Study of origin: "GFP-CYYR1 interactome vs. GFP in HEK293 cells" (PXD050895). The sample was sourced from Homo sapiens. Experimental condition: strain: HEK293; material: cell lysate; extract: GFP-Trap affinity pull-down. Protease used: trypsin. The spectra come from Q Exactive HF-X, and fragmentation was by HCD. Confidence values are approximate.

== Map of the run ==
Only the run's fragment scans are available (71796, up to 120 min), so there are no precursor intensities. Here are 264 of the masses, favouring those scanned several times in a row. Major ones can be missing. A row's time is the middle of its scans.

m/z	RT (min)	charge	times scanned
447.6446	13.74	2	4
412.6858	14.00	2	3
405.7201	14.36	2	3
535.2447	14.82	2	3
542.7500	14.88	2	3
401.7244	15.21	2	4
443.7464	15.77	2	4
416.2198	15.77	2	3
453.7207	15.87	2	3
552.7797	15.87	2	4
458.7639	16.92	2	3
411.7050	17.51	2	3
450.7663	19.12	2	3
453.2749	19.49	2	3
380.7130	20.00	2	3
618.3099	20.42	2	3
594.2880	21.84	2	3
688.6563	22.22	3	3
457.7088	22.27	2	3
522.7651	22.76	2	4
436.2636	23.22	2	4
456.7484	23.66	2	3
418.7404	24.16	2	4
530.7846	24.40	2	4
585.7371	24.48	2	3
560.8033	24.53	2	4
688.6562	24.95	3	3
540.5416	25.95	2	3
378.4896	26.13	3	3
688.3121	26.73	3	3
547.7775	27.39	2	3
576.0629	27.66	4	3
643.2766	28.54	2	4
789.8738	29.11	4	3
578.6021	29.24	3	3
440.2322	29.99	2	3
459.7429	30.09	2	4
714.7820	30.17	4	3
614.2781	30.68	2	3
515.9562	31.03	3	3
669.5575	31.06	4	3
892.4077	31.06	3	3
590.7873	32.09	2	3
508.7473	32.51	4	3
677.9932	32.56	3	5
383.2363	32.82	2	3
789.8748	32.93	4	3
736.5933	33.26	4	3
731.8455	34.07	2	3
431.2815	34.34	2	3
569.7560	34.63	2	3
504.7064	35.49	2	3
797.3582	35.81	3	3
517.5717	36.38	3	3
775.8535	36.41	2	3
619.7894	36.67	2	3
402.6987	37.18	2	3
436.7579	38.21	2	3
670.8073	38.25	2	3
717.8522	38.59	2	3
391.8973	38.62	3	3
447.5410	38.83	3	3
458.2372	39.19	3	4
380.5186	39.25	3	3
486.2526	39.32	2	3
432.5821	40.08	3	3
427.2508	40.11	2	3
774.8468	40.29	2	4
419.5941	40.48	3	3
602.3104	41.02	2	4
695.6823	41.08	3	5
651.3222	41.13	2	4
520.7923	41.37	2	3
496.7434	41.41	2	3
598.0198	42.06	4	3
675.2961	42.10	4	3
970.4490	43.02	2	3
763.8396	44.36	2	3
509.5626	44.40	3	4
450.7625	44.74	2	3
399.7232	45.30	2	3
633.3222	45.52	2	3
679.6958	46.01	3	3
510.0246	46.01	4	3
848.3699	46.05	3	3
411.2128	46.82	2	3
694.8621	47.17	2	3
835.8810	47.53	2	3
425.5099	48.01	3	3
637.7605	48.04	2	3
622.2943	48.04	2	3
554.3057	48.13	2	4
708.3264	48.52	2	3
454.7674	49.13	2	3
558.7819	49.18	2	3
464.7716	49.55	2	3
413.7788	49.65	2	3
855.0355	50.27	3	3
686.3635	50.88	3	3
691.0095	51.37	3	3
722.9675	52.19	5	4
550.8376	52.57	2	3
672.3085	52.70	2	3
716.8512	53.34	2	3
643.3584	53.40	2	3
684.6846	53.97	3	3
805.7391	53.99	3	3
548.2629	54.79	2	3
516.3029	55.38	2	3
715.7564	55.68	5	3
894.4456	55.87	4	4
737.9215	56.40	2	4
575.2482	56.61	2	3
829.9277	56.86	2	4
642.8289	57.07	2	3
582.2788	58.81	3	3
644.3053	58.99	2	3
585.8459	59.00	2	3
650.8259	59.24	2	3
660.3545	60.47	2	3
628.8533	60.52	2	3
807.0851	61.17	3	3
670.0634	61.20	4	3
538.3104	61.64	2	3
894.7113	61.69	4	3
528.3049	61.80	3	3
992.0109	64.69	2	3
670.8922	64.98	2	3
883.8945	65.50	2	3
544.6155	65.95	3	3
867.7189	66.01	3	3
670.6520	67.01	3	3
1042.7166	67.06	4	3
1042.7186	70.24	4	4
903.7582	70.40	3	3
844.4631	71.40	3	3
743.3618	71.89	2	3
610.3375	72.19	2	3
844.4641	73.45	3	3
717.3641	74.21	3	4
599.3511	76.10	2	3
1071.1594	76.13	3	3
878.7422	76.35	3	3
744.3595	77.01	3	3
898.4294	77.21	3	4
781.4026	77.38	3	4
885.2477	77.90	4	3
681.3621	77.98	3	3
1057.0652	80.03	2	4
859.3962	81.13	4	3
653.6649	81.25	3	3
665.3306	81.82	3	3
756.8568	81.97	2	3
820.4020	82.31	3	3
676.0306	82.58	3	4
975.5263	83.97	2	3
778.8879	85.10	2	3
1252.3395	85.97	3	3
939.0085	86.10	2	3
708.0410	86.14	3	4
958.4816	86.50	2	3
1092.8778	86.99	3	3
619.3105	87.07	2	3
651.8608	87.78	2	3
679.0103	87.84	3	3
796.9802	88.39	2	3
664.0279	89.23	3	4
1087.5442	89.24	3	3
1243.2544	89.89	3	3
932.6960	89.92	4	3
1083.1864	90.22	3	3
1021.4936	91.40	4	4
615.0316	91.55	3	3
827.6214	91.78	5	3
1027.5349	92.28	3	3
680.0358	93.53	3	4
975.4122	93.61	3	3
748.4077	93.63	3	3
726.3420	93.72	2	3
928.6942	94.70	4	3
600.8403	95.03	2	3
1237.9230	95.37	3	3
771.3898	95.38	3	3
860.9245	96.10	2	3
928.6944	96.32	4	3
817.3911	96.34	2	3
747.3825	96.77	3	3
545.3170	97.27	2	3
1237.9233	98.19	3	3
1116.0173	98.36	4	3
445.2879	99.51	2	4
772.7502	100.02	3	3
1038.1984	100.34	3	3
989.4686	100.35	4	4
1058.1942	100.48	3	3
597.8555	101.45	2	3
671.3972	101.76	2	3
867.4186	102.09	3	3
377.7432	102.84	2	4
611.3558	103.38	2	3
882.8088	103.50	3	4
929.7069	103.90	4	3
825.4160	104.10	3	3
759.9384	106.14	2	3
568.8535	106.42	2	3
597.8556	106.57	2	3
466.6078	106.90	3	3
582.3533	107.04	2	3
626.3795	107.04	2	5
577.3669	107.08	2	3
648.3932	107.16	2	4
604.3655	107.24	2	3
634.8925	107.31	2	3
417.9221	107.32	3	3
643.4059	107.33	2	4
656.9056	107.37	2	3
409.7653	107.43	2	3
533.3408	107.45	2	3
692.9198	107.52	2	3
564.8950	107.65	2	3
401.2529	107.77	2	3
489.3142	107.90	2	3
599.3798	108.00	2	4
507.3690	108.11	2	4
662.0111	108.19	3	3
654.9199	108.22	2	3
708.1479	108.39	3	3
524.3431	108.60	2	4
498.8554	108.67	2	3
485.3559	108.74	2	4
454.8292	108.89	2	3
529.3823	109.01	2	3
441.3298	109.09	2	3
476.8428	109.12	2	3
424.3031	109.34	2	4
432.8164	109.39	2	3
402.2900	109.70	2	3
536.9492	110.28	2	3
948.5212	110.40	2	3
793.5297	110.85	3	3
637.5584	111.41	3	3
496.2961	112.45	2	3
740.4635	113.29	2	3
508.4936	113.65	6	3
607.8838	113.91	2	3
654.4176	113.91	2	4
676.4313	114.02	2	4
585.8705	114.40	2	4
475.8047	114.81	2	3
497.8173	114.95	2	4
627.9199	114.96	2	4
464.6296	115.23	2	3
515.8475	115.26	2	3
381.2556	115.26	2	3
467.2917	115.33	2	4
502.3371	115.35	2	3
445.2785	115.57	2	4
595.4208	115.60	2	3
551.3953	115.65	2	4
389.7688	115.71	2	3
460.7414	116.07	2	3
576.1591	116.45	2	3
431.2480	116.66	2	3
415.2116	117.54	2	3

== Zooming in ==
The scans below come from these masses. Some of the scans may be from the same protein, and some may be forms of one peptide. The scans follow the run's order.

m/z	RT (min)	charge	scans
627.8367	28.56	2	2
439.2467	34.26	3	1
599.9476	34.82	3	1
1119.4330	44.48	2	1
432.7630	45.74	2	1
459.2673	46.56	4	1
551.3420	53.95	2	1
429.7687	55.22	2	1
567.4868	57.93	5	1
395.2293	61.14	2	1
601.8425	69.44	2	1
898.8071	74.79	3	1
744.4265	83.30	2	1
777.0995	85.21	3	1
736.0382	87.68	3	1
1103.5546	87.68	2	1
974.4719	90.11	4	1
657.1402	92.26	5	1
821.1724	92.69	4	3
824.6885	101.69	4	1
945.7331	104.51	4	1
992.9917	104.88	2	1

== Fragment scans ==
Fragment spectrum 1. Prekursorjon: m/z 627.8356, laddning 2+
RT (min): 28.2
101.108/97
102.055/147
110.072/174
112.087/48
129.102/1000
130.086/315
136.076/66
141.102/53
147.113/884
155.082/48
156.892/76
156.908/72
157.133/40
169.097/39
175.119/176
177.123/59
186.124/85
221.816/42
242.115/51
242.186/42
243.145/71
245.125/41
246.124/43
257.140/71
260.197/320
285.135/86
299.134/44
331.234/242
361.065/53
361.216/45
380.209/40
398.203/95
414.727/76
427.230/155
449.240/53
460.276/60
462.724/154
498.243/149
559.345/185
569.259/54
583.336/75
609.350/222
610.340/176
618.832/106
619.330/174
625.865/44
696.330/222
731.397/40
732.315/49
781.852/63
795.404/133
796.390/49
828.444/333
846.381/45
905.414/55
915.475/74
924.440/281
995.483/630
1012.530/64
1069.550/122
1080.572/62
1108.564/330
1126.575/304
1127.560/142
Best hit: KGGPSPGDVEAIK
How sure: 0.99
Next best: none in contention
Protein: U2 small nuclear ribonucleoprotein A' (SNRPA1, P09661)
Annotation:
m/z 101.108: a1
m/z 102.055: imm(E)
m/z 129.102: y1-H2O
m/z 130.086: y1-NH3
m/z 147.113: y1
m/z 155.082: internal-GP
m/z 169.097: b2-NH3
m/z 186.124: b2
m/z 242.115: internal-GPS
m/z 242.186: y2-H2O
m/z 243.145: b3
m/z 260.197: y2
m/z 299.134: internal-GGPS
m/z 331.234: y3
m/z 398.203: b9++
m/z 414.727: y8++
m/z 427.230: b5
m/z 449.240: y9-H2O++
m/z 460.276: y4
m/z 462.724: b10++
m/z 498.243: b11++
m/z 559.345: y5
m/z 569.259: internal-PGDVEA
m/z 618.832: prec-H2O++
m/z 619.330: prec-NH3++
m/z 696.330: b8
m/z 731.397: y7
m/z 795.404: b9
m/z 828.444: y8
m/z 915.475: y9
m/z 924.440: b10
m/z 995.483: b11
m/z 1012.530: y10
m/z 1069.550: y11
m/z 1080.572: a12
m/z 1108.564: b12
m/z 1126.575: y12

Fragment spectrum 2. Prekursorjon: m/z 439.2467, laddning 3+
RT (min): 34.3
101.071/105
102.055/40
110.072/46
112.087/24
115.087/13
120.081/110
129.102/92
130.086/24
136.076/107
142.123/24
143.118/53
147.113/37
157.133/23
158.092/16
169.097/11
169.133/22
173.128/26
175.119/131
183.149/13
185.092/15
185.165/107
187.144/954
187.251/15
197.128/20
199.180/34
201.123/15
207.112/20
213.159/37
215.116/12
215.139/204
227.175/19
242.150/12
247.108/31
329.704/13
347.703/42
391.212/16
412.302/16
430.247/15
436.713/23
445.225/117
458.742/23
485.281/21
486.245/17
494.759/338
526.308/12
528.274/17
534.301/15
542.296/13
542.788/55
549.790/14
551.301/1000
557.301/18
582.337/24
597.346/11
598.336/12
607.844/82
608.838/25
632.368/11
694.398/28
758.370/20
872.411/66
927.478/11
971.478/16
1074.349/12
Best hit: TLLVNNNRICR
How sure: 0.99
Next best: none in contention
Protein: U2 small nuclear ribonucleoprotein A' (SNRPA1, P09661)
Annotation:
m/z 112.087: imm(R-NH3)
m/z 158.092: y1-NH3
m/z 175.119: y1
m/z 185.165: internal-LV-CO
m/z 187.144: a2
m/z 197.128: b2-H2O
m/z 199.180: internal-LL-CO
m/z 213.159: internal-LV
m/z 215.139: b2
m/z 227.175: internal-LL
m/z 391.212: y3
m/z 436.713: y7-NH3++
m/z 445.225: y7++
m/z 486.245: y8-NH3++
m/z 494.759: y8++
m/z 542.788: y9-NH3++
m/z 551.301: y9++
m/z 607.844: y10++
m/z 758.370: y6-NH3
m/z 872.411: y7-NH3
m/z 971.478: y8-NH3

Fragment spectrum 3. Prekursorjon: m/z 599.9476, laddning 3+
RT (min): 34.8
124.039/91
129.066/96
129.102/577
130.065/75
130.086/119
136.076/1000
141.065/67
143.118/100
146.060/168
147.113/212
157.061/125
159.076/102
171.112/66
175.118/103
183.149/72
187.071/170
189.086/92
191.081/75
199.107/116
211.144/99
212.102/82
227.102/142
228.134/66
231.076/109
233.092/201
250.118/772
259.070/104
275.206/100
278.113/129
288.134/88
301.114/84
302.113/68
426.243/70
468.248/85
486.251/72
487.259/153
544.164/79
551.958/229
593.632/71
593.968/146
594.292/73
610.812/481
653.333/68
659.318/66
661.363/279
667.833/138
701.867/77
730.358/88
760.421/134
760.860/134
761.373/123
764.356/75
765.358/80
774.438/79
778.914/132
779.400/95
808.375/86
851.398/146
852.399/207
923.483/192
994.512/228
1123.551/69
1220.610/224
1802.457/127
Best hit: NYGENPEAYNEELKK
How sure: 0.99
Next best: none in contention
Protein: Tyrosine-protein phosphatase non-receptor type 23 (PTPN23, Q9H3S7)
Annotation:
m/z 129.102: y1-H2O
m/z 130.086: y1-NH3
m/z 136.076: imm(Y)
m/z 147.113: y1
m/z 159.076: internal-GE-CO
m/z 187.071: internal-GE
m/z 199.107: internal-PE-CO
m/z 212.102: internal-NP
m/z 227.102: internal-PE
m/z 250.118: a2
m/z 275.206: y2
m/z 278.113: b2
m/z 301.114: internal-GEN
m/z 610.812: y10++
m/z 659.318: y11-NH3++
m/z 667.833: y11++
m/z 760.421: y6
m/z 760.860: y13++
m/z 923.483: y7
m/z 994.512: y8
m/z 1123.551: y9
m/z 1220.610: y10

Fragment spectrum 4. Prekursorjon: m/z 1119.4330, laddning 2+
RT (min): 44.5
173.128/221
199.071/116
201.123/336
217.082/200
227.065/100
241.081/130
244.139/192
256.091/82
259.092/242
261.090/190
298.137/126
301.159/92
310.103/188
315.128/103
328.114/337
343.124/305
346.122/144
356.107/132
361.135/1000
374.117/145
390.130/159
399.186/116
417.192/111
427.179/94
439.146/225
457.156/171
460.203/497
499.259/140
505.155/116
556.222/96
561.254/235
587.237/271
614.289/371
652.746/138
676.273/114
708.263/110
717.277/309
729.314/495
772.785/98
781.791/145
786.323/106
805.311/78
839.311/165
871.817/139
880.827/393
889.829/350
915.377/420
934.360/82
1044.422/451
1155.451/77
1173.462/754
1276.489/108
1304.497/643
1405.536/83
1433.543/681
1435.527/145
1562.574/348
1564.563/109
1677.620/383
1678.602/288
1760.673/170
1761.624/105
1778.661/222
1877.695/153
Best hit: RSGPTDDGEEEMEEDTVTN(-17.03)GS
How sure: 0.70
Next best: none in contention
Protein: U2 small nuclear ribonucleoprotein A' (SNRPA1, P09661), if the peptide is right
Annotation:
m/z 173.128: internal-TV-CO
m/z 199.071: internal-TN(-17.03)
m/z 201.123: internal-TV
m/z 217.082: internal-TD
m/z 241.081: internal-EE-H2O
m/z 244.139: b2
m/z 256.091: internal-TN(-17.03)G
m/z 259.092: internal-EE
m/z 261.090: internal-EM
m/z 298.137: internal-VTN(-17.03)
m/z 301.159: b3
m/z 328.114: internal-EDT-H2O
m/z 343.124: y4-H2O
m/z 346.122: internal-EDT
m/z 356.107: internal-EED-H2O
m/z 361.135: y4
m/z 374.117: internal-EED
m/z 390.130: internal-EEM
m/z 399.186: internal-TVTN(-17.03)
m/z 460.203: y5
m/z 499.259: b5
m/z 505.155: internal-MEED
m/z 561.254: y6
m/z 587.237: b11++
m/z 614.289: b6
m/z 652.746: b12++
m/z 676.273: y7
m/z 708.263: b13-H2O++
m/z 717.277: b13++
m/z 729.314: b7
m/z 772.785: b14-H2O++
m/z 781.791: b14++
m/z 786.323: b8
m/z 805.311: y8
m/z 839.311: b15++
m/z 880.827: b16-H2O++
m/z 889.829: b16++
m/z 915.377: b9
m/z 934.360: y9
m/z 1044.422: b10
m/z 1155.451: b11-H2O
m/z 1173.462: b11
m/z 1304.497: b12
m/z 1433.543: b13
m/z 1435.527: y13-NH3
m/z 1562.574: b14
m/z 1677.620: b15
m/z 1760.673: b16-H2O
m/z 1761.624: b16-NH3
m/z 1778.661: b16

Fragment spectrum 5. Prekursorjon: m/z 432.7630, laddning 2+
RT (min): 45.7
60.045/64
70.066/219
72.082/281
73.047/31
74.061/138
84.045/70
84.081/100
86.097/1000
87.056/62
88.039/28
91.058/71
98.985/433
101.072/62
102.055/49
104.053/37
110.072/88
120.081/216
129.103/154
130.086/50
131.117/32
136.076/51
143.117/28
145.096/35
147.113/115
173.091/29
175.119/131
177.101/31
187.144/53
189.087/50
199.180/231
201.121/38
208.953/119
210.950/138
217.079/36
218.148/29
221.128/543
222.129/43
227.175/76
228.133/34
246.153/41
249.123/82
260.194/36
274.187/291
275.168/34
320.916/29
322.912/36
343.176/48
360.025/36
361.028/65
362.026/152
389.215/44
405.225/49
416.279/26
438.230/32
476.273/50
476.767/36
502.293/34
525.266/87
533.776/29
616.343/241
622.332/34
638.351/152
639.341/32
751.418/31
Best hit: LLLSYGAK
How sure: 0.98
Next best: none in contention
Protein: Ankyrin repeat and SOCS box protein 13 (ASB13, Q8WXK3)
Annotation:
m/z 60.045: imm(S)
m/z 84.081: imm(K-NH3)
m/z 86.097: imm(L/I)
m/z 129.103: y1-H2O
m/z 130.086: y1-NH3
m/z 136.076: imm(Y)
m/z 147.113: y1
m/z 199.180: a2
m/z 201.121: y2-NH3
m/z 218.148: y2
m/z 227.175: b2
m/z 275.168: y3
m/z 438.230: y4
m/z 525.266: y5
m/z 638.351: y6

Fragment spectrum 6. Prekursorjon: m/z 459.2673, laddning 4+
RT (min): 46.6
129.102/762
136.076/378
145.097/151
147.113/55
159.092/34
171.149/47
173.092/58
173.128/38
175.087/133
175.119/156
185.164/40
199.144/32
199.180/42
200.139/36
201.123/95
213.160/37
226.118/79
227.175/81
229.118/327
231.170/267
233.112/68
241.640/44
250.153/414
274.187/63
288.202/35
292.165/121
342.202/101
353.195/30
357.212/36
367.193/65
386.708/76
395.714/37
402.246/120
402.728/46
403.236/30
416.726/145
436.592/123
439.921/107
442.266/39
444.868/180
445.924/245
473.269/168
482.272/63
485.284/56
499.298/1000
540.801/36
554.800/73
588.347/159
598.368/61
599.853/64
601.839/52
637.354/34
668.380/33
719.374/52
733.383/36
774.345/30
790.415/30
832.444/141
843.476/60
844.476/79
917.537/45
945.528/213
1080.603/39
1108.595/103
Best hit: HYRLYVIYKVPQVR
How sure: 0.99
Next best: none in contention
Protein: U2 small nuclear ribonucleoprotein A' (SNRPA1, P09661)
Annotation:
m/z 136.076: imm(Y)
m/z 175.119: y1
m/z 185.164: internal-VI-CO
m/z 213.160: internal-VI
m/z 226.118: internal-PQ
m/z 229.118: b3++
m/z 241.640: y4-NH3++
m/z 250.153: y4++
m/z 274.187: y2
m/z 292.165: internal-YK
m/z 367.193: b5++
m/z 402.246: y3
m/z 416.726: b6++
m/z 445.924: b10+++
m/z 473.269: b7++
m/z 482.272: y4-NH3
m/z 499.298: y4
m/z 554.800: b8++
m/z 598.368: y5
m/z 668.380: b10++
m/z 733.383: b5
m/z 832.444: b6
m/z 917.537: a7
m/z 945.528: b7
m/z 1080.603: a8
m/z 1108.595: b8

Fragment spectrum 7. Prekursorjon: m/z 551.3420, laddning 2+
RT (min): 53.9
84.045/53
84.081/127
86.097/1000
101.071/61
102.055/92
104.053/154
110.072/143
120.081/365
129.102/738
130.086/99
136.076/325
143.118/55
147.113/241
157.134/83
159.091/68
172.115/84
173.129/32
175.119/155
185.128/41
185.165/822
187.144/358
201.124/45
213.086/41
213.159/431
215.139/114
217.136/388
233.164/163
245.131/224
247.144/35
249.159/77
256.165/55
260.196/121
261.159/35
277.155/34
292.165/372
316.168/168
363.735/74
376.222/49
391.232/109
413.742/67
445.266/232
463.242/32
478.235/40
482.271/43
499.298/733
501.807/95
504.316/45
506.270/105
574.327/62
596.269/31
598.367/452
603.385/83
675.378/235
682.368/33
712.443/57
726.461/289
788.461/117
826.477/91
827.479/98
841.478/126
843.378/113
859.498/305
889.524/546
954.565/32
Against scan 6, this peptide measures about 732.37 Da lighter. Recurring here: that scan's y1, y4 and y5. Moved by the same mass: that scan's b7 to 213.159 (b2 here), b8 to 376.222 (b3 here).
Best hit: VIYKVPQVR
How sure: 0.99
Next best: none in contention
Protein: U2 small nuclear ribonucleoprotein A' (SNRPA1, P09661)
Annotation:
m/z 84.045: imm(Q-NH3)
m/z 84.081: imm(K-NH3)
m/z 86.097: imm(L/I)
m/z 101.071: imm(Q)
m/z 136.076: imm(Y)
m/z 175.119: y1
m/z 185.165: a2
m/z 213.159: b2
m/z 249.159: internal-IY-CO
m/z 277.155: internal-IY
m/z 292.165: internal-YK
m/z 363.735: y6++
m/z 376.222: b3
m/z 391.232: internal-YKV
m/z 445.266: y7++
m/z 482.271: y4-NH3
m/z 499.298: y4
m/z 501.807: y8++
m/z 504.316: b4
m/z 598.367: y5
m/z 603.385: b5
m/z 726.461: y6
m/z 889.524: y7

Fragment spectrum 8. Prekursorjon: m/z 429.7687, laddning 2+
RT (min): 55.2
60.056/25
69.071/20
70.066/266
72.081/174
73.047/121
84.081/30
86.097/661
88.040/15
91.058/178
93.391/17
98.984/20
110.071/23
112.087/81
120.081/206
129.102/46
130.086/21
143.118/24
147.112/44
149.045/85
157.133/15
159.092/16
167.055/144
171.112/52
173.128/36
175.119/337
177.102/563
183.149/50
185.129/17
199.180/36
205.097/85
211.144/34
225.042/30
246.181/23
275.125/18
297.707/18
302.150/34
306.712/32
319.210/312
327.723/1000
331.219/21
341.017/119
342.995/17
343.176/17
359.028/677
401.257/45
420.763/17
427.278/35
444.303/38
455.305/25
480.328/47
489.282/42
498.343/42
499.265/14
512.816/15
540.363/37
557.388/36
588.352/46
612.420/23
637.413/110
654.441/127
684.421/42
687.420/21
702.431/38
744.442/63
Best hit: GFPLLRR
How sure: 0.99
Next best: none in contention
Protein: U2 small nuclear ribonucleoprotein A' (SNRPA1, P09661)
Annotation:
m/z 70.066: imm(P)
m/z 86.097: imm(L/I)
m/z 112.087: imm(R-NH3)
m/z 120.081: imm(F)
m/z 175.119: y1
m/z 177.102: a2
m/z 183.149: internal-PL-CO
m/z 205.097: b2
m/z 211.144: internal-PL
m/z 302.150: b3
m/z 319.210: y5-NH3++
m/z 327.723: y5++
m/z 331.219: y2
m/z 401.257: y6++
m/z 420.763: prec-H2O++
m/z 427.278: y3-NH3
m/z 444.303: y3
m/z 480.328: internal-PLLR
m/z 540.363: y4-NH3
m/z 557.388: y4
m/z 637.413: y5-NH3
m/z 654.441: y5
m/z 684.421: b6

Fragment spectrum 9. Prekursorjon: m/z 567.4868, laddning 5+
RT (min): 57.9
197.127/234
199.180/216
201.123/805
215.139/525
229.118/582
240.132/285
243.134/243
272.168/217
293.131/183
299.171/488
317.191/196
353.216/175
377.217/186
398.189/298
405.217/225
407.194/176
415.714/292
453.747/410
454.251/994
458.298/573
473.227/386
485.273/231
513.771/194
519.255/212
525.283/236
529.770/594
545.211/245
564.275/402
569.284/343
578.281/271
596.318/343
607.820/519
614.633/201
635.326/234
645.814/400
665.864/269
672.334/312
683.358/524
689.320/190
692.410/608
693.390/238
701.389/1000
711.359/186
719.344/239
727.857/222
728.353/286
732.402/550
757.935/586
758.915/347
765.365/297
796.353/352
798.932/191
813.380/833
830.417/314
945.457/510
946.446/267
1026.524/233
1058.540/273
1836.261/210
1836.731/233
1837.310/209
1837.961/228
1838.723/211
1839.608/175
Best hit: VEKIDDFKAEDFQIEGYNPHPTIK
How sure: 0.90
Next best: none in contention
Protein: Thymidylate synthase (TYMS, P04818)
Annotation:
m/z 201.123: a2
m/z 229.118: b2
m/z 458.298: y4
m/z 513.771: y9++
m/z 569.284: y10-H2O++
m/z 645.814: b11++
m/z 692.410: y6
m/z 719.344: b12++
m/z 1026.524: y9
m/z 1058.540: y18-H2O++

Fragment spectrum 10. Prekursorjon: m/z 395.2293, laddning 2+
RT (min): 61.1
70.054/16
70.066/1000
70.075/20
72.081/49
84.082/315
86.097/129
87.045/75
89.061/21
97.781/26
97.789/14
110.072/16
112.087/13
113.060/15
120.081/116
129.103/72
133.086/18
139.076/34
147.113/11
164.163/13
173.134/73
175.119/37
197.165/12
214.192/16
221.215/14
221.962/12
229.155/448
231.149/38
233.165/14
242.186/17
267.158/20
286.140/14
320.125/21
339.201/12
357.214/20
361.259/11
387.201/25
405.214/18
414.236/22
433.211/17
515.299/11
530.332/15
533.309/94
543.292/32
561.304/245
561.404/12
Best hit: KLDGFPL
How sure: 0.85
Next best: none in contention
Protein: U2 small nuclear ribonucleoprotein A' (SNRPA1, P09661)
Annotation:
m/z 70.066: imm(P)
m/z 84.082: imm(K-NH3)
m/z 86.097: imm(L/I)
m/z 120.081: imm(F)
m/z 214.192: a2
m/z 229.155: y2
m/z 242.186: b2
m/z 286.140: internal-LDG
m/z 320.125: internal-DGF
m/z 339.201: b3-H2O
m/z 357.214: b3
m/z 414.236: b4
m/z 433.211: internal-LDGF
m/z 533.309: a5
m/z 543.292: b5-H2O
m/z 561.304: b5

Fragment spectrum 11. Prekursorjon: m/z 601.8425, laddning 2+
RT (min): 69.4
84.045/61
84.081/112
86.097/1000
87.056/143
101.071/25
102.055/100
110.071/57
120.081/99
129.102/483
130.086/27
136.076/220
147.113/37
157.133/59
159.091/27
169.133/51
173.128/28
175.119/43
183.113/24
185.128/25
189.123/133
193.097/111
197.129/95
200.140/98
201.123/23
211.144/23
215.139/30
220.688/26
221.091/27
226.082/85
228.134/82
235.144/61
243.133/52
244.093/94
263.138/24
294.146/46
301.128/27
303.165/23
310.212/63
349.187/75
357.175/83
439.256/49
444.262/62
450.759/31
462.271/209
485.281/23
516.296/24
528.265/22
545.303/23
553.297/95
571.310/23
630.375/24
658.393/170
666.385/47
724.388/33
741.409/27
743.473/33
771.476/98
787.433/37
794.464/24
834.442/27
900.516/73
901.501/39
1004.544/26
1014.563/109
Best hit: GYKIPVIENLG
How sure: 0.99
Next best: none in contention
Protein: U2 small nuclear ribonucleoprotein A' (SNRPA1, P09661)
Annotation:
m/z 84.045: imm(E-H2O)
m/z 84.081: imm(K-NH3)
m/z 86.097: imm(L/I)
m/z 87.056: imm(N)
m/z 102.055: imm(E)
m/z 136.076: imm(Y)
m/z 169.133: internal-PV-CO
m/z 189.123: y2
m/z 193.097: a2
m/z 197.129: internal-PV
m/z 200.140: internal-NL-CO
m/z 211.144: internal-IP
m/z 215.139: internal-IE-CO
m/z 221.091: b2
m/z 226.082: internal-EN-H2O
m/z 228.134: internal-NL
m/z 243.133: internal-IE
m/z 244.093: internal-EN
m/z 303.165: y3
m/z 310.212: internal-IPV
m/z 349.187: b3
m/z 357.175: internal-IEN
m/z 439.256: internal-PVIE
m/z 444.262: b4-H2O
m/z 450.759: b8++
m/z 462.271: b4
m/z 528.265: y5-NH3
m/z 553.297: internal-PVIEN
m/z 658.393: b6
m/z 666.385: internal-PVIENL
m/z 724.388: y7-NH3
m/z 741.409: y7
m/z 771.476: b7
m/z 900.516: b8
m/z 1014.563: b9

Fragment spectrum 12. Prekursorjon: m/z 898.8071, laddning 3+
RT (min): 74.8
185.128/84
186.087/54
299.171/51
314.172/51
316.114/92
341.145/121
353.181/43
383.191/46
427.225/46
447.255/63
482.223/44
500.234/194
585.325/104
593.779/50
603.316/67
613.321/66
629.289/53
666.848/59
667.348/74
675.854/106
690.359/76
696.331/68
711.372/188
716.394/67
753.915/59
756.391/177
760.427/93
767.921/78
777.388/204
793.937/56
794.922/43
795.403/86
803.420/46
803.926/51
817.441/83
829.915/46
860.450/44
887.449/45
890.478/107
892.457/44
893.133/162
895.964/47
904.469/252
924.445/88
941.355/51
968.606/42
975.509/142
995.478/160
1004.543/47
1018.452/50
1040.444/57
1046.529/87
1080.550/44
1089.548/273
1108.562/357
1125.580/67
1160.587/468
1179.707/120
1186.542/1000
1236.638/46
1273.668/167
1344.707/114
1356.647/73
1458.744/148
Relative to scan 1, the neutral mass is about 1439.74 Da heavier. The peaks in common include scan 1's b5, b8, b9, b10, b11 and b12.
Best hit: KGGPSPGDVEAIKNAIANASTLAEVER
How sure: 0.99
Next best: none in contention
Protein: U2 small nuclear ribonucleoprotein A' (SNRPA1, P09661)
Annotation:
m/z 185.128: internal-AI
m/z 186.087: internal-NA
m/z 299.171: internal-NAI
m/z 314.172: internal-EAI
m/z 427.225: b5
m/z 603.316: y5
m/z 666.848: b14-H2O++
m/z 667.348: b14-NH3++
m/z 675.854: b14++
m/z 696.331: b8
m/z 711.372: b15++
m/z 716.394: y6
m/z 767.921: b16++
m/z 777.388: b9-H2O
m/z 793.937: y15++
m/z 794.922: b17-NH3++
m/z 795.403: b9
m/z 803.420: b17++
m/z 803.926: b17++ M+1
m/z 817.441: y7
m/z 860.450: b18++
m/z 887.449: y8-NH3
m/z 893.133: prec-NH3+++
m/z 895.964: b19++
m/z 904.469: y8
m/z 924.445: b10
m/z 975.509: y9
m/z 995.478: b11
m/z 1089.548: y10
m/z 1108.562: b12
m/z 1125.580: y22-H2O++
m/z 1160.587: y11
m/z 1236.638: b13
m/z 1273.668: y12
m/z 1344.707: y13
m/z 1458.744: y14

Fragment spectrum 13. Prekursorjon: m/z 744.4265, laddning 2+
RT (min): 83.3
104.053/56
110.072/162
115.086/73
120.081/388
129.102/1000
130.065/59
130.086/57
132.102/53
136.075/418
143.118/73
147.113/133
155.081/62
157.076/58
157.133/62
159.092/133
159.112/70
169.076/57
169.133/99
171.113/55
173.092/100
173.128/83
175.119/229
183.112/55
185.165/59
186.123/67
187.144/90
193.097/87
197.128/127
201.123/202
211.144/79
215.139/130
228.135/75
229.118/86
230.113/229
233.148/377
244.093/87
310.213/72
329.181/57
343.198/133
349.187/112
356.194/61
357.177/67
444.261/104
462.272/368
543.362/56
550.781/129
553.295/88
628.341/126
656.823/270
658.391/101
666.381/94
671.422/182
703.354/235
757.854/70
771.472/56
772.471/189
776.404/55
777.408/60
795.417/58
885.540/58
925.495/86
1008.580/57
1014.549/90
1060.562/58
Against scan 11, this peptide measures about 285.17 Da heavier. Shared peaks include scan 11's b3, b4, b6, b7 and b9.
Best hit: GYKIPVIENLGATL
How sure: 0.99
Next best: none in contention
Protein: U2 small nuclear ribonucleoprotein A' (SNRPA1, P09661)
Annotation:
m/z 132.102: y1
m/z 136.075: imm(Y)
m/z 193.097: a2
m/z 215.139: y2-H2O
m/z 230.113: internal-GAT
m/z 233.148: y2
m/z 310.213: internal-IPV
m/z 343.198: y4-H2O
m/z 349.187: b3
m/z 356.194: internal-NLGA
m/z 357.177: internal-IEN
m/z 444.261: b4-H2O
m/z 462.272: b4
m/z 553.295: internal-PVIEN
m/z 658.391: b6
m/z 666.381: internal-PVIENL
m/z 771.472: b7
m/z 1008.580: y10-H2O
m/z 1014.549: b9

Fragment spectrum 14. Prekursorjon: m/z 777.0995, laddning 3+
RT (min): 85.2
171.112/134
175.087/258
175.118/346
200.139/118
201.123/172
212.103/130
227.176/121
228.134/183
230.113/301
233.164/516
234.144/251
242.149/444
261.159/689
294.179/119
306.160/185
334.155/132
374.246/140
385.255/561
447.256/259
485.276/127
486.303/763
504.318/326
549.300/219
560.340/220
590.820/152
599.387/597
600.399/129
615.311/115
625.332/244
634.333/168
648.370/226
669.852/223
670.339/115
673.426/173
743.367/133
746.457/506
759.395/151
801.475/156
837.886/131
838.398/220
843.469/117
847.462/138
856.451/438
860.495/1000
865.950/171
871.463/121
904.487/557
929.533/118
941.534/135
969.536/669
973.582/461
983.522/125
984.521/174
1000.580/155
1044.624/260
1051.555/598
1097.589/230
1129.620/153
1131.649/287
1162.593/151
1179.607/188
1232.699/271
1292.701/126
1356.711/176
Best hit: IGTADRELIQTSALNFLTPLR
How sure: 0.98
Next best: none in contention
Protein: Endophilin-B1 (SH3GLB1, Q9Y371)
Annotation:
m/z 171.112: b2
m/z 175.118: y1
m/z 200.139: internal-LN-CO
m/z 212.103: internal-QT-H2O
m/z 227.176: internal-LI
m/z 228.134: internal-LN
m/z 230.113: internal-QT
m/z 233.164: internal-FL-CO
m/z 242.149: internal-IQ
m/z 261.159: internal-FL
m/z 385.255: y3
m/z 485.276: b9++
m/z 486.303: y4
m/z 549.300: b10++
m/z 590.820: b11-H2O++
m/z 599.387: y5
m/z 634.333: b12-H2O++
m/z 669.852: b13-H2O++
m/z 670.339: b13-NH3++
m/z 743.367: b7
m/z 746.457: y6
m/z 843.469: y7-NH3
m/z 856.451: b8
m/z 860.495: y7
m/z 865.950: b16++
m/z 941.534: a9
m/z 969.536: b9
m/z 973.582: y8
m/z 1044.624: y9
m/z 1097.589: b10
m/z 1131.649: y10
m/z 1232.699: y11
m/z 1356.711: b13

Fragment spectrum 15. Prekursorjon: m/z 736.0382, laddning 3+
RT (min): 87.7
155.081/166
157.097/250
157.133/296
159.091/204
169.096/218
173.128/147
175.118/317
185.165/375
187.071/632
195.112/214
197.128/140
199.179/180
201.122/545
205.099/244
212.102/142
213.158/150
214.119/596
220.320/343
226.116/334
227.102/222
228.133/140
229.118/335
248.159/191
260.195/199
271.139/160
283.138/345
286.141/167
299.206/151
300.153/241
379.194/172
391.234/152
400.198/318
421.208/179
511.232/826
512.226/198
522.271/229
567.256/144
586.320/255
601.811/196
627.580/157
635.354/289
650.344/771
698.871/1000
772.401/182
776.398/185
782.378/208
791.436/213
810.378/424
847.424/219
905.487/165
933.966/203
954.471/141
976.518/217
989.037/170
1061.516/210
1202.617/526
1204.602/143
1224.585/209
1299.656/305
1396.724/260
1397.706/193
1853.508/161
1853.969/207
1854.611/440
Best hit: EGLPMGPQPPPEANGVIMMLK
How sure: 0.99
Next best: none in contention
Protein: CDK2-associated and cullin domain-containing protein 1 (CACUL1, Q86Y37)
Annotation:
m/z 187.071: b2
m/z 260.195: y2
m/z 271.139: internal-NGV
m/z 283.138: internal-GPQ
m/z 300.153: b3
m/z 379.194: b4-H2O
m/z 391.234: y3
m/z 421.208: internal-PPPE
m/z 511.232: internal-PMGPQ
m/z 522.271: y4
m/z 567.256: b6-H2O
m/z 601.811: y11++
m/z 635.354: y5
m/z 650.344: y12++
m/z 698.871: y13++
m/z 782.378: a8
m/z 791.436: y7
m/z 810.378: b8
m/z 905.487: y8
m/z 976.518: y9
m/z 1202.617: y11
m/z 1299.656: y12
m/z 1396.724: y13

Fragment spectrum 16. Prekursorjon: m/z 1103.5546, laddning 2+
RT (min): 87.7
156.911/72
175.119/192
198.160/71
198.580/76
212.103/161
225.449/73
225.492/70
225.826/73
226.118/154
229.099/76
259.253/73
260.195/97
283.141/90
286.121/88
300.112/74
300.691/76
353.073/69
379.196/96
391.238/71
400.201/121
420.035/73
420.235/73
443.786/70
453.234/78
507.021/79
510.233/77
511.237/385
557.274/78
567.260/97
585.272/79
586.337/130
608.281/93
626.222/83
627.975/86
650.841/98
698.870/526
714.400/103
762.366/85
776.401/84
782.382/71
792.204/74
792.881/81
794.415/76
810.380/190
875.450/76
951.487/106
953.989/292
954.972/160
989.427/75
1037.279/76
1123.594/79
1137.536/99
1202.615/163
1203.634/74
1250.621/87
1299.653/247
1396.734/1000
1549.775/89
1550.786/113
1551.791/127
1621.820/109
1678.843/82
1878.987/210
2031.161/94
The same neutral mass as scan 15, in a different charge state and at about the same time. Recurring here: that scan's b8, y2, y3, y11, y13 and y13++.
Best hit: EGLPMGPQPPPEANGVIMMLK
How sure: 0.90
Next best: none in contention
Protein: CDK2-associated and cullin domain-containing protein 1 (CACUL1, Q86Y37)
Annotation:
m/z 260.195: y2
m/z 283.141: internal-GPQ
m/z 286.121: internal-PMG
m/z 379.196: b4-H2O
m/z 391.238: y3
m/z 510.233: b5-H2O
m/z 557.274: a6
m/z 567.260: b6-H2O
m/z 585.272: b6
m/z 608.281: internal-PMGPQP
m/z 698.870: y13++
m/z 782.382: a8
m/z 810.380: b8
m/z 953.989: y18++
m/z 1202.615: y11
m/z 1396.734: y13
m/z 1621.820: y15
m/z 1678.843: y16

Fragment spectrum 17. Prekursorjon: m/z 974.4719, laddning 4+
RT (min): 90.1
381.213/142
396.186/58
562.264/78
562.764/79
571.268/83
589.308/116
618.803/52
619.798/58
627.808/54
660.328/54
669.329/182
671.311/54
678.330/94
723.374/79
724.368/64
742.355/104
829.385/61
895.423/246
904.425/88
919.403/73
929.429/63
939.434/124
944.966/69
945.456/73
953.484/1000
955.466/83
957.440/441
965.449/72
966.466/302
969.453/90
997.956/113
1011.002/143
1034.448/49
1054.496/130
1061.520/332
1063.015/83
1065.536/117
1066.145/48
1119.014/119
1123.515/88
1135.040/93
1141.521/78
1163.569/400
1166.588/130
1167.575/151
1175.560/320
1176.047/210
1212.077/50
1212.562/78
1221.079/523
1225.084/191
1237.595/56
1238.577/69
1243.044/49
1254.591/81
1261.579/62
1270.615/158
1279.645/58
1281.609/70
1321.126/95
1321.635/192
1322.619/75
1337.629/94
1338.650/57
Best hit: VGETFHASQPSLTVDGFTDPSNSERFCLGLLSNVNR
How sure: 0.90
Next best: none in contention
Protein: Mothers against decapentaplegic homolog 2 (SMAD2, Q15796)
Annotation:
m/z 562.264: b11-H2O++
m/z 562.764: b11-NH3++
m/z 571.268: b11++
m/z 589.308: y5
m/z 618.803: b12-H2O++
m/z 627.808: b12++
m/z 669.329: b13-H2O++
m/z 671.311: b6
m/z 678.330: b13++
m/z 742.355: b7
m/z 829.385: b8
m/z 929.429: b18-NH3++
m/z 939.434: b9-H2O
m/z 944.966: y17-NH3++
m/z 953.484: y17++
m/z 957.440: b9
m/z 1011.002: y18++
m/z 1054.496: b10
m/z 1061.520: y19++
m/z 1123.515: b11-H2O
m/z 1135.040: y20++
m/z 1141.521: b11
m/z 1163.569: y21++
m/z 1212.077: y22-H2O++
m/z 1212.562: y22-NH3++
m/z 1221.079: y22++
m/z 1237.595: b12-NH3
m/z 1254.591: b12
m/z 1270.615: y23++
m/z 1321.126: y24++
m/z 1321.635: y24++ M+1
m/z 1337.629: b13-H2O
m/z 1338.650: b13-NH3

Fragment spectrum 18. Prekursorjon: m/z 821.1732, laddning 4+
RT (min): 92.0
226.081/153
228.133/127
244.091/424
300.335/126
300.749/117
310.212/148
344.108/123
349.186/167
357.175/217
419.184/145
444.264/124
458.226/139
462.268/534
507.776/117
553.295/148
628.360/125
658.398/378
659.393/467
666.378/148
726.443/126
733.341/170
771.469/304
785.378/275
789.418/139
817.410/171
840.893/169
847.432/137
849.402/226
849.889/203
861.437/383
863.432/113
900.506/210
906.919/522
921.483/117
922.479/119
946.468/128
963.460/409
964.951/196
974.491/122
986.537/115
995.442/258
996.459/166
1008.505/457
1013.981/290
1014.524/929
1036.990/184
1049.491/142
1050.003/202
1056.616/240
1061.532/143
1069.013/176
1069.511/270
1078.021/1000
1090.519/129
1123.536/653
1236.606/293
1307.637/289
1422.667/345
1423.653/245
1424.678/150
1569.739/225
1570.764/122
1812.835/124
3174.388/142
Relative to scan 13, the neutral mass is about 1793.83 Da heavier. Shared peaks include that scan's b3, b4, b6 and b7.
Best hit: GYKIPVIENLGATLDQFDAIDFSDNEIRK
How sure: 0.99
Next best: none in contention
Protein: U2 small nuclear ribonucleoprotein A' (SNRPA1, P09661)
Annotation:
m/z 226.081: internal-EN-H2O
m/z 228.133: internal-NL
m/z 244.091: internal-EN
m/z 310.212: internal-IPV
m/z 349.186: b3
m/z 357.175: internal-IEN
m/z 444.264: b4-H2O
m/z 462.268: b4
m/z 507.776: b9++
m/z 553.295: internal-PVIEN
m/z 628.360: b12++
m/z 658.398: b6
m/z 659.393: y5
m/z 666.378: internal-PVIENL
m/z 771.469: b7
m/z 785.378: y13++
m/z 840.893: y14-NH3++
m/z 849.402: y14++
m/z 861.437: y7
m/z 900.506: b8
m/z 906.919: y15++
m/z 921.483: b17-H2O++
m/z 963.460: y16++
m/z 1008.505: y8
m/z 1013.981: y17++
m/z 1014.524: b19-H2O++
m/z 1049.491: y18++
m/z 1069.013: y19-H2O++
m/z 1069.511: y19-NH3++
m/z 1078.021: y19++
m/z 1123.536: y9
m/z 1236.606: y10
m/z 1307.637: y11
m/z 1422.667: y12
m/z 1424.678: b26-H2O++
m/z 1569.739: y13
m/z 1812.835: y15

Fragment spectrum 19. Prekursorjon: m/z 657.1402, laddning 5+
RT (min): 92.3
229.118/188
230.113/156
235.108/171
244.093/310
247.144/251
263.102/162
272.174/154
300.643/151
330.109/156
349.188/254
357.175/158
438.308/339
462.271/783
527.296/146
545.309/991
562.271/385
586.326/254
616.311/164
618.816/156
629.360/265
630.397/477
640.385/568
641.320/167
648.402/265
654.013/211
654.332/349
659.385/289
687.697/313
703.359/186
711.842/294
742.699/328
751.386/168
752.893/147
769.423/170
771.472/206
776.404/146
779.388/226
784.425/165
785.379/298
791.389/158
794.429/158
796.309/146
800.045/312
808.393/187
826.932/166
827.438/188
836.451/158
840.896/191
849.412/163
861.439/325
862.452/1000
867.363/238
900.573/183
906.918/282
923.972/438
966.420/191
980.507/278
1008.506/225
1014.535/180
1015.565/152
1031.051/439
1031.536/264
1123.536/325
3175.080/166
Same neutral mass as scan 18, at another charge and at about the same time. Shared peaks include scan 18's b7, y5, y7, y8, y9, y13++, y14++ and y15++.
Best hit: GYKIPVIENLGATLDQFDAIDFSDNEIRK
How sure: 0.90
Next best: none in contention
Protein: U2 small nuclear ribonucleoprotein A' (SNRPA1, P09661)
Annotation:
m/z 230.113: internal-GAT
m/z 349.188: b3
m/z 357.175: internal-IEN
m/z 438.308: internal-KIPV
m/z 462.271: b4
m/z 562.271: y9++
m/z 618.816: y10++
m/z 640.385: b6-H2O
m/z 654.332: y11++
m/z 659.385: y5
m/z 711.842: y12++
m/z 771.472: b7
m/z 784.425: b15-NH3++
m/z 785.379: y13++
m/z 840.896: y14-NH3++
m/z 849.412: y14++
m/z 861.439: y7
m/z 906.918: y15++
m/z 1008.506: y8
m/z 1014.535: b19-H2O++
m/z 1123.536: y9

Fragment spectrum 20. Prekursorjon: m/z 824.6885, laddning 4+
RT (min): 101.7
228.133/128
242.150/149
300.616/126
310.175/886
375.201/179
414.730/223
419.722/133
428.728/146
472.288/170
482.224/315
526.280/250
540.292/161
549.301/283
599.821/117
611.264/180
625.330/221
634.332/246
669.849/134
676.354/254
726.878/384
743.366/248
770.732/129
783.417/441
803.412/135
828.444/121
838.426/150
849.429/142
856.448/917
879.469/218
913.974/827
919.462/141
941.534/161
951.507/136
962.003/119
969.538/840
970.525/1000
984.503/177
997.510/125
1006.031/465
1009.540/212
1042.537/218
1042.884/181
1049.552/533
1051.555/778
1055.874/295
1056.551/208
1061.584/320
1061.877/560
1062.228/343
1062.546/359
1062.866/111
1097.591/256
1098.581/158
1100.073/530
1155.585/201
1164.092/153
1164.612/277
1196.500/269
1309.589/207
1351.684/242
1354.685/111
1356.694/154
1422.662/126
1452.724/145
Relative to scan 14, the neutral mass is about 966.45 Da heavier. Recurring here: scan 14's b7, b8, b9, b10, b10++ and b13. Shifted by that mass: scan 14's y3 to 1351.684 (y11 here), y4 to 1452.724 (y12 here).
Best hit: IGTADRELIQTSALNFLTPLRNFIEGDYK
How sure: 0.99
Next best: none in contention
Protein: Endophilin-B1 (SH3GLB1, Q9Y371)
Annotation:
m/z 228.133: internal-LN
m/z 242.150: internal-IQ
m/z 310.175: y2
m/z 375.201: internal-LNF
m/z 419.722: b8-H2O++
m/z 428.728: b8++
m/z 482.224: y4
m/z 540.292: b10-H2O++
m/z 549.301: b10++
m/z 599.821: b11++
m/z 611.264: y5
m/z 634.332: b12-H2O++
m/z 669.849: b13-H2O++
m/z 676.354: y11++
m/z 726.878: y12++
m/z 743.366: b7
m/z 783.417: y13++
m/z 838.426: b8-H2O
m/z 856.448: b8
m/z 913.974: y15++
m/z 941.534: a9
m/z 962.003: y16-NH3++
m/z 969.538: b9
m/z 970.525: y16++
m/z 997.510: y17-NH3++
m/z 1006.031: y17++
m/z 1042.537: y27+++
m/z 1049.552: y18++
m/z 1097.591: b10
m/z 1100.073: y19++
m/z 1155.585: y20-NH3++
m/z 1164.092: y20++
m/z 1351.684: y11
m/z 1356.694: b13
m/z 1452.724: y12

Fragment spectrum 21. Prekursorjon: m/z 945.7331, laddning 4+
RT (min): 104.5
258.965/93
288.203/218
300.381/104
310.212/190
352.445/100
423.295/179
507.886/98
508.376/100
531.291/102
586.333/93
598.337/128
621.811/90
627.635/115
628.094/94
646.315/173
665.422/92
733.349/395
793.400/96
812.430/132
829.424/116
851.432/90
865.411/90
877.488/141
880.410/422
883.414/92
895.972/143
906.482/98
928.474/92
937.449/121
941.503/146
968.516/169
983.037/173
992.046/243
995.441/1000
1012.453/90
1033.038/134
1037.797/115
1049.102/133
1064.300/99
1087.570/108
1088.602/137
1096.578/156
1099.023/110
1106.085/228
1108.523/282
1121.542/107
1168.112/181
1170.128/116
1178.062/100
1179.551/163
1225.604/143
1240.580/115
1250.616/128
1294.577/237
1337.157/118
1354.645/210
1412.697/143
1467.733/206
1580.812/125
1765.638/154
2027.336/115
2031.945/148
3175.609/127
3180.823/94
Best hit: ELDLRGYKIPVIENLGATLDQFDAIDFSDNEIR
How sure: 0.90
Next best: none in contention
Protein: U2 small nuclear ribonucleoprotein A' (SNRPA1, P09661)
Annotation:
m/z 288.203: y2
m/z 310.212: internal-IPV
m/z 423.295: internal-IPVI
m/z 531.291: y4
m/z 646.315: y5
m/z 733.349: y6
m/z 812.430: b14-NH3++
m/z 829.424: b7-H2O
m/z 877.488: b15++
m/z 880.410: y7
m/z 983.037: b18-H2O++
m/z 992.046: b18++
m/z 995.441: y8
m/z 1088.602: b9
m/z 1106.085: b20++
m/z 1108.523: y9
m/z 1170.128: b21++
m/z 1179.551: y10
m/z 1294.577: y11

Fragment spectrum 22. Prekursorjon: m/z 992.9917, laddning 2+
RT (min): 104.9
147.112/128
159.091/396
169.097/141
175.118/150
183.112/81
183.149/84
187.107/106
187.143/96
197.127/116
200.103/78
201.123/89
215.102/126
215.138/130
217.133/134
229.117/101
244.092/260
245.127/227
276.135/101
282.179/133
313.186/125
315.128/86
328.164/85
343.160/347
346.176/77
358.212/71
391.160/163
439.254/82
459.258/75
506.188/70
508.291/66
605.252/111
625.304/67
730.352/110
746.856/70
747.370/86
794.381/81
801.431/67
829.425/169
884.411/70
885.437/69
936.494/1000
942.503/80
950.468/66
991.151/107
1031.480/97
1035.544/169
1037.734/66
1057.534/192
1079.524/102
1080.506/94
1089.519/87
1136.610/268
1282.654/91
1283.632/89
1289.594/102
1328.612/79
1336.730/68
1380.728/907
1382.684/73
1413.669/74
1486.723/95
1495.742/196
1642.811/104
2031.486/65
Best hit: VDQFDPFTVPTISFICR
How sure: 0.99
Next best: none in contention
Protein: DNA primase small subunit (PRIM1, P49642)
Annotation:
m/z 175.118: y1
m/z 187.107: a2
m/z 215.102: b2
m/z 328.164: internal-PFT-H2O
m/z 343.160: b3
m/z 346.176: internal-PFT
m/z 391.160: internal-DQF
m/z 506.188: internal-DQFD
m/z 605.252: b5
m/z 625.304: y5
m/z 936.494: y8
m/z 1031.480: b9-H2O
m/z 1136.610: y10
m/z 1380.728: y12
m/z 1495.742: y13
m/z 1642.811: y14

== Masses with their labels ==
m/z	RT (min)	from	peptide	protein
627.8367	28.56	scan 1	KGGPSPGDVEAIK	SNRPA1
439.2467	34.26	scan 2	TLLVNNNRICR	SNRPA1
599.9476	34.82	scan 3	NYGENPEAYNEELKK	PTPN23
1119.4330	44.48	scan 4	RSGPTDDGEEEMEEDTVTN(-17.03)GS (uncertain)	SNRPA1, if the peptide is right
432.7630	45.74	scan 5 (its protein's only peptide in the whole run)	LLLSYGAK	ASB13 (rests on one peptide)
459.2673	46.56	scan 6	HYRLYVIYKVPQVR	SNRPA1
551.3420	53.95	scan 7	VIYKVPQVR	SNRPA1
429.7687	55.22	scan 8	GFPLLRR	SNRPA1
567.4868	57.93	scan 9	VEKIDDFKAEDFQIEGYNPHPTIK	TYMS
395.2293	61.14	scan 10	KLDGFPL	SNRPA1
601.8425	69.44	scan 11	GYKIPVIENLG	SNRPA1
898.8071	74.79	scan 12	KGGPSPGDVEAIKNAIANASTLAEVER	SNRPA1
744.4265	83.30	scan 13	GYKIPVIENLGATL	SNRPA1
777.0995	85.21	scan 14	IGTADRELIQTSALNFLTPLR	SH3GLB1
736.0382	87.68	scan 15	EGLPMGPQPPPEANGVIMMLK	CACUL1
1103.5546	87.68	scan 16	EGLPMGPQPPPEANGVIMMLK	CACUL1
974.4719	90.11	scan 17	VGETFHASQPSLTVDGFTDPSNSERFCLGLLSNVNR	SMAD2
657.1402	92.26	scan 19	GYKIPVIENLGATLDQFDAIDFSDNEIRK	SNRPA1
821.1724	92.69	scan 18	GYKIPVIENLGATLDQFDAIDFSDNEIRK	SNRPA1
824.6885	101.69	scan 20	IGTADRELIQTSALNFLTPLRNFIEGDYK	SH3GLB1
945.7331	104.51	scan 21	ELDLRGYKIPVIENLGATLDQFDAIDFSDNEIR	SNRPA1
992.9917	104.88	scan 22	VDQFDPFTVPTISFICR	PRIM1

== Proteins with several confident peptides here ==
- Scans 1, 2, 6, 7, 8, 10, 11, 12, 13, 18, 19 and 21: 11 peptides of U2 small nuclear ribonucleoprotein A' (SNRPA1, P09661). These scans cover residues 23-65, 68-78, 130-143 and 193-219 of its 255 residues. Scan 4 may belong here too.
- Scans 14 and 20: 2 peptides of Endophilin-B1 (SH3GLB1, Q9Y371). These scans cover residues 128-156 of its 365 residues.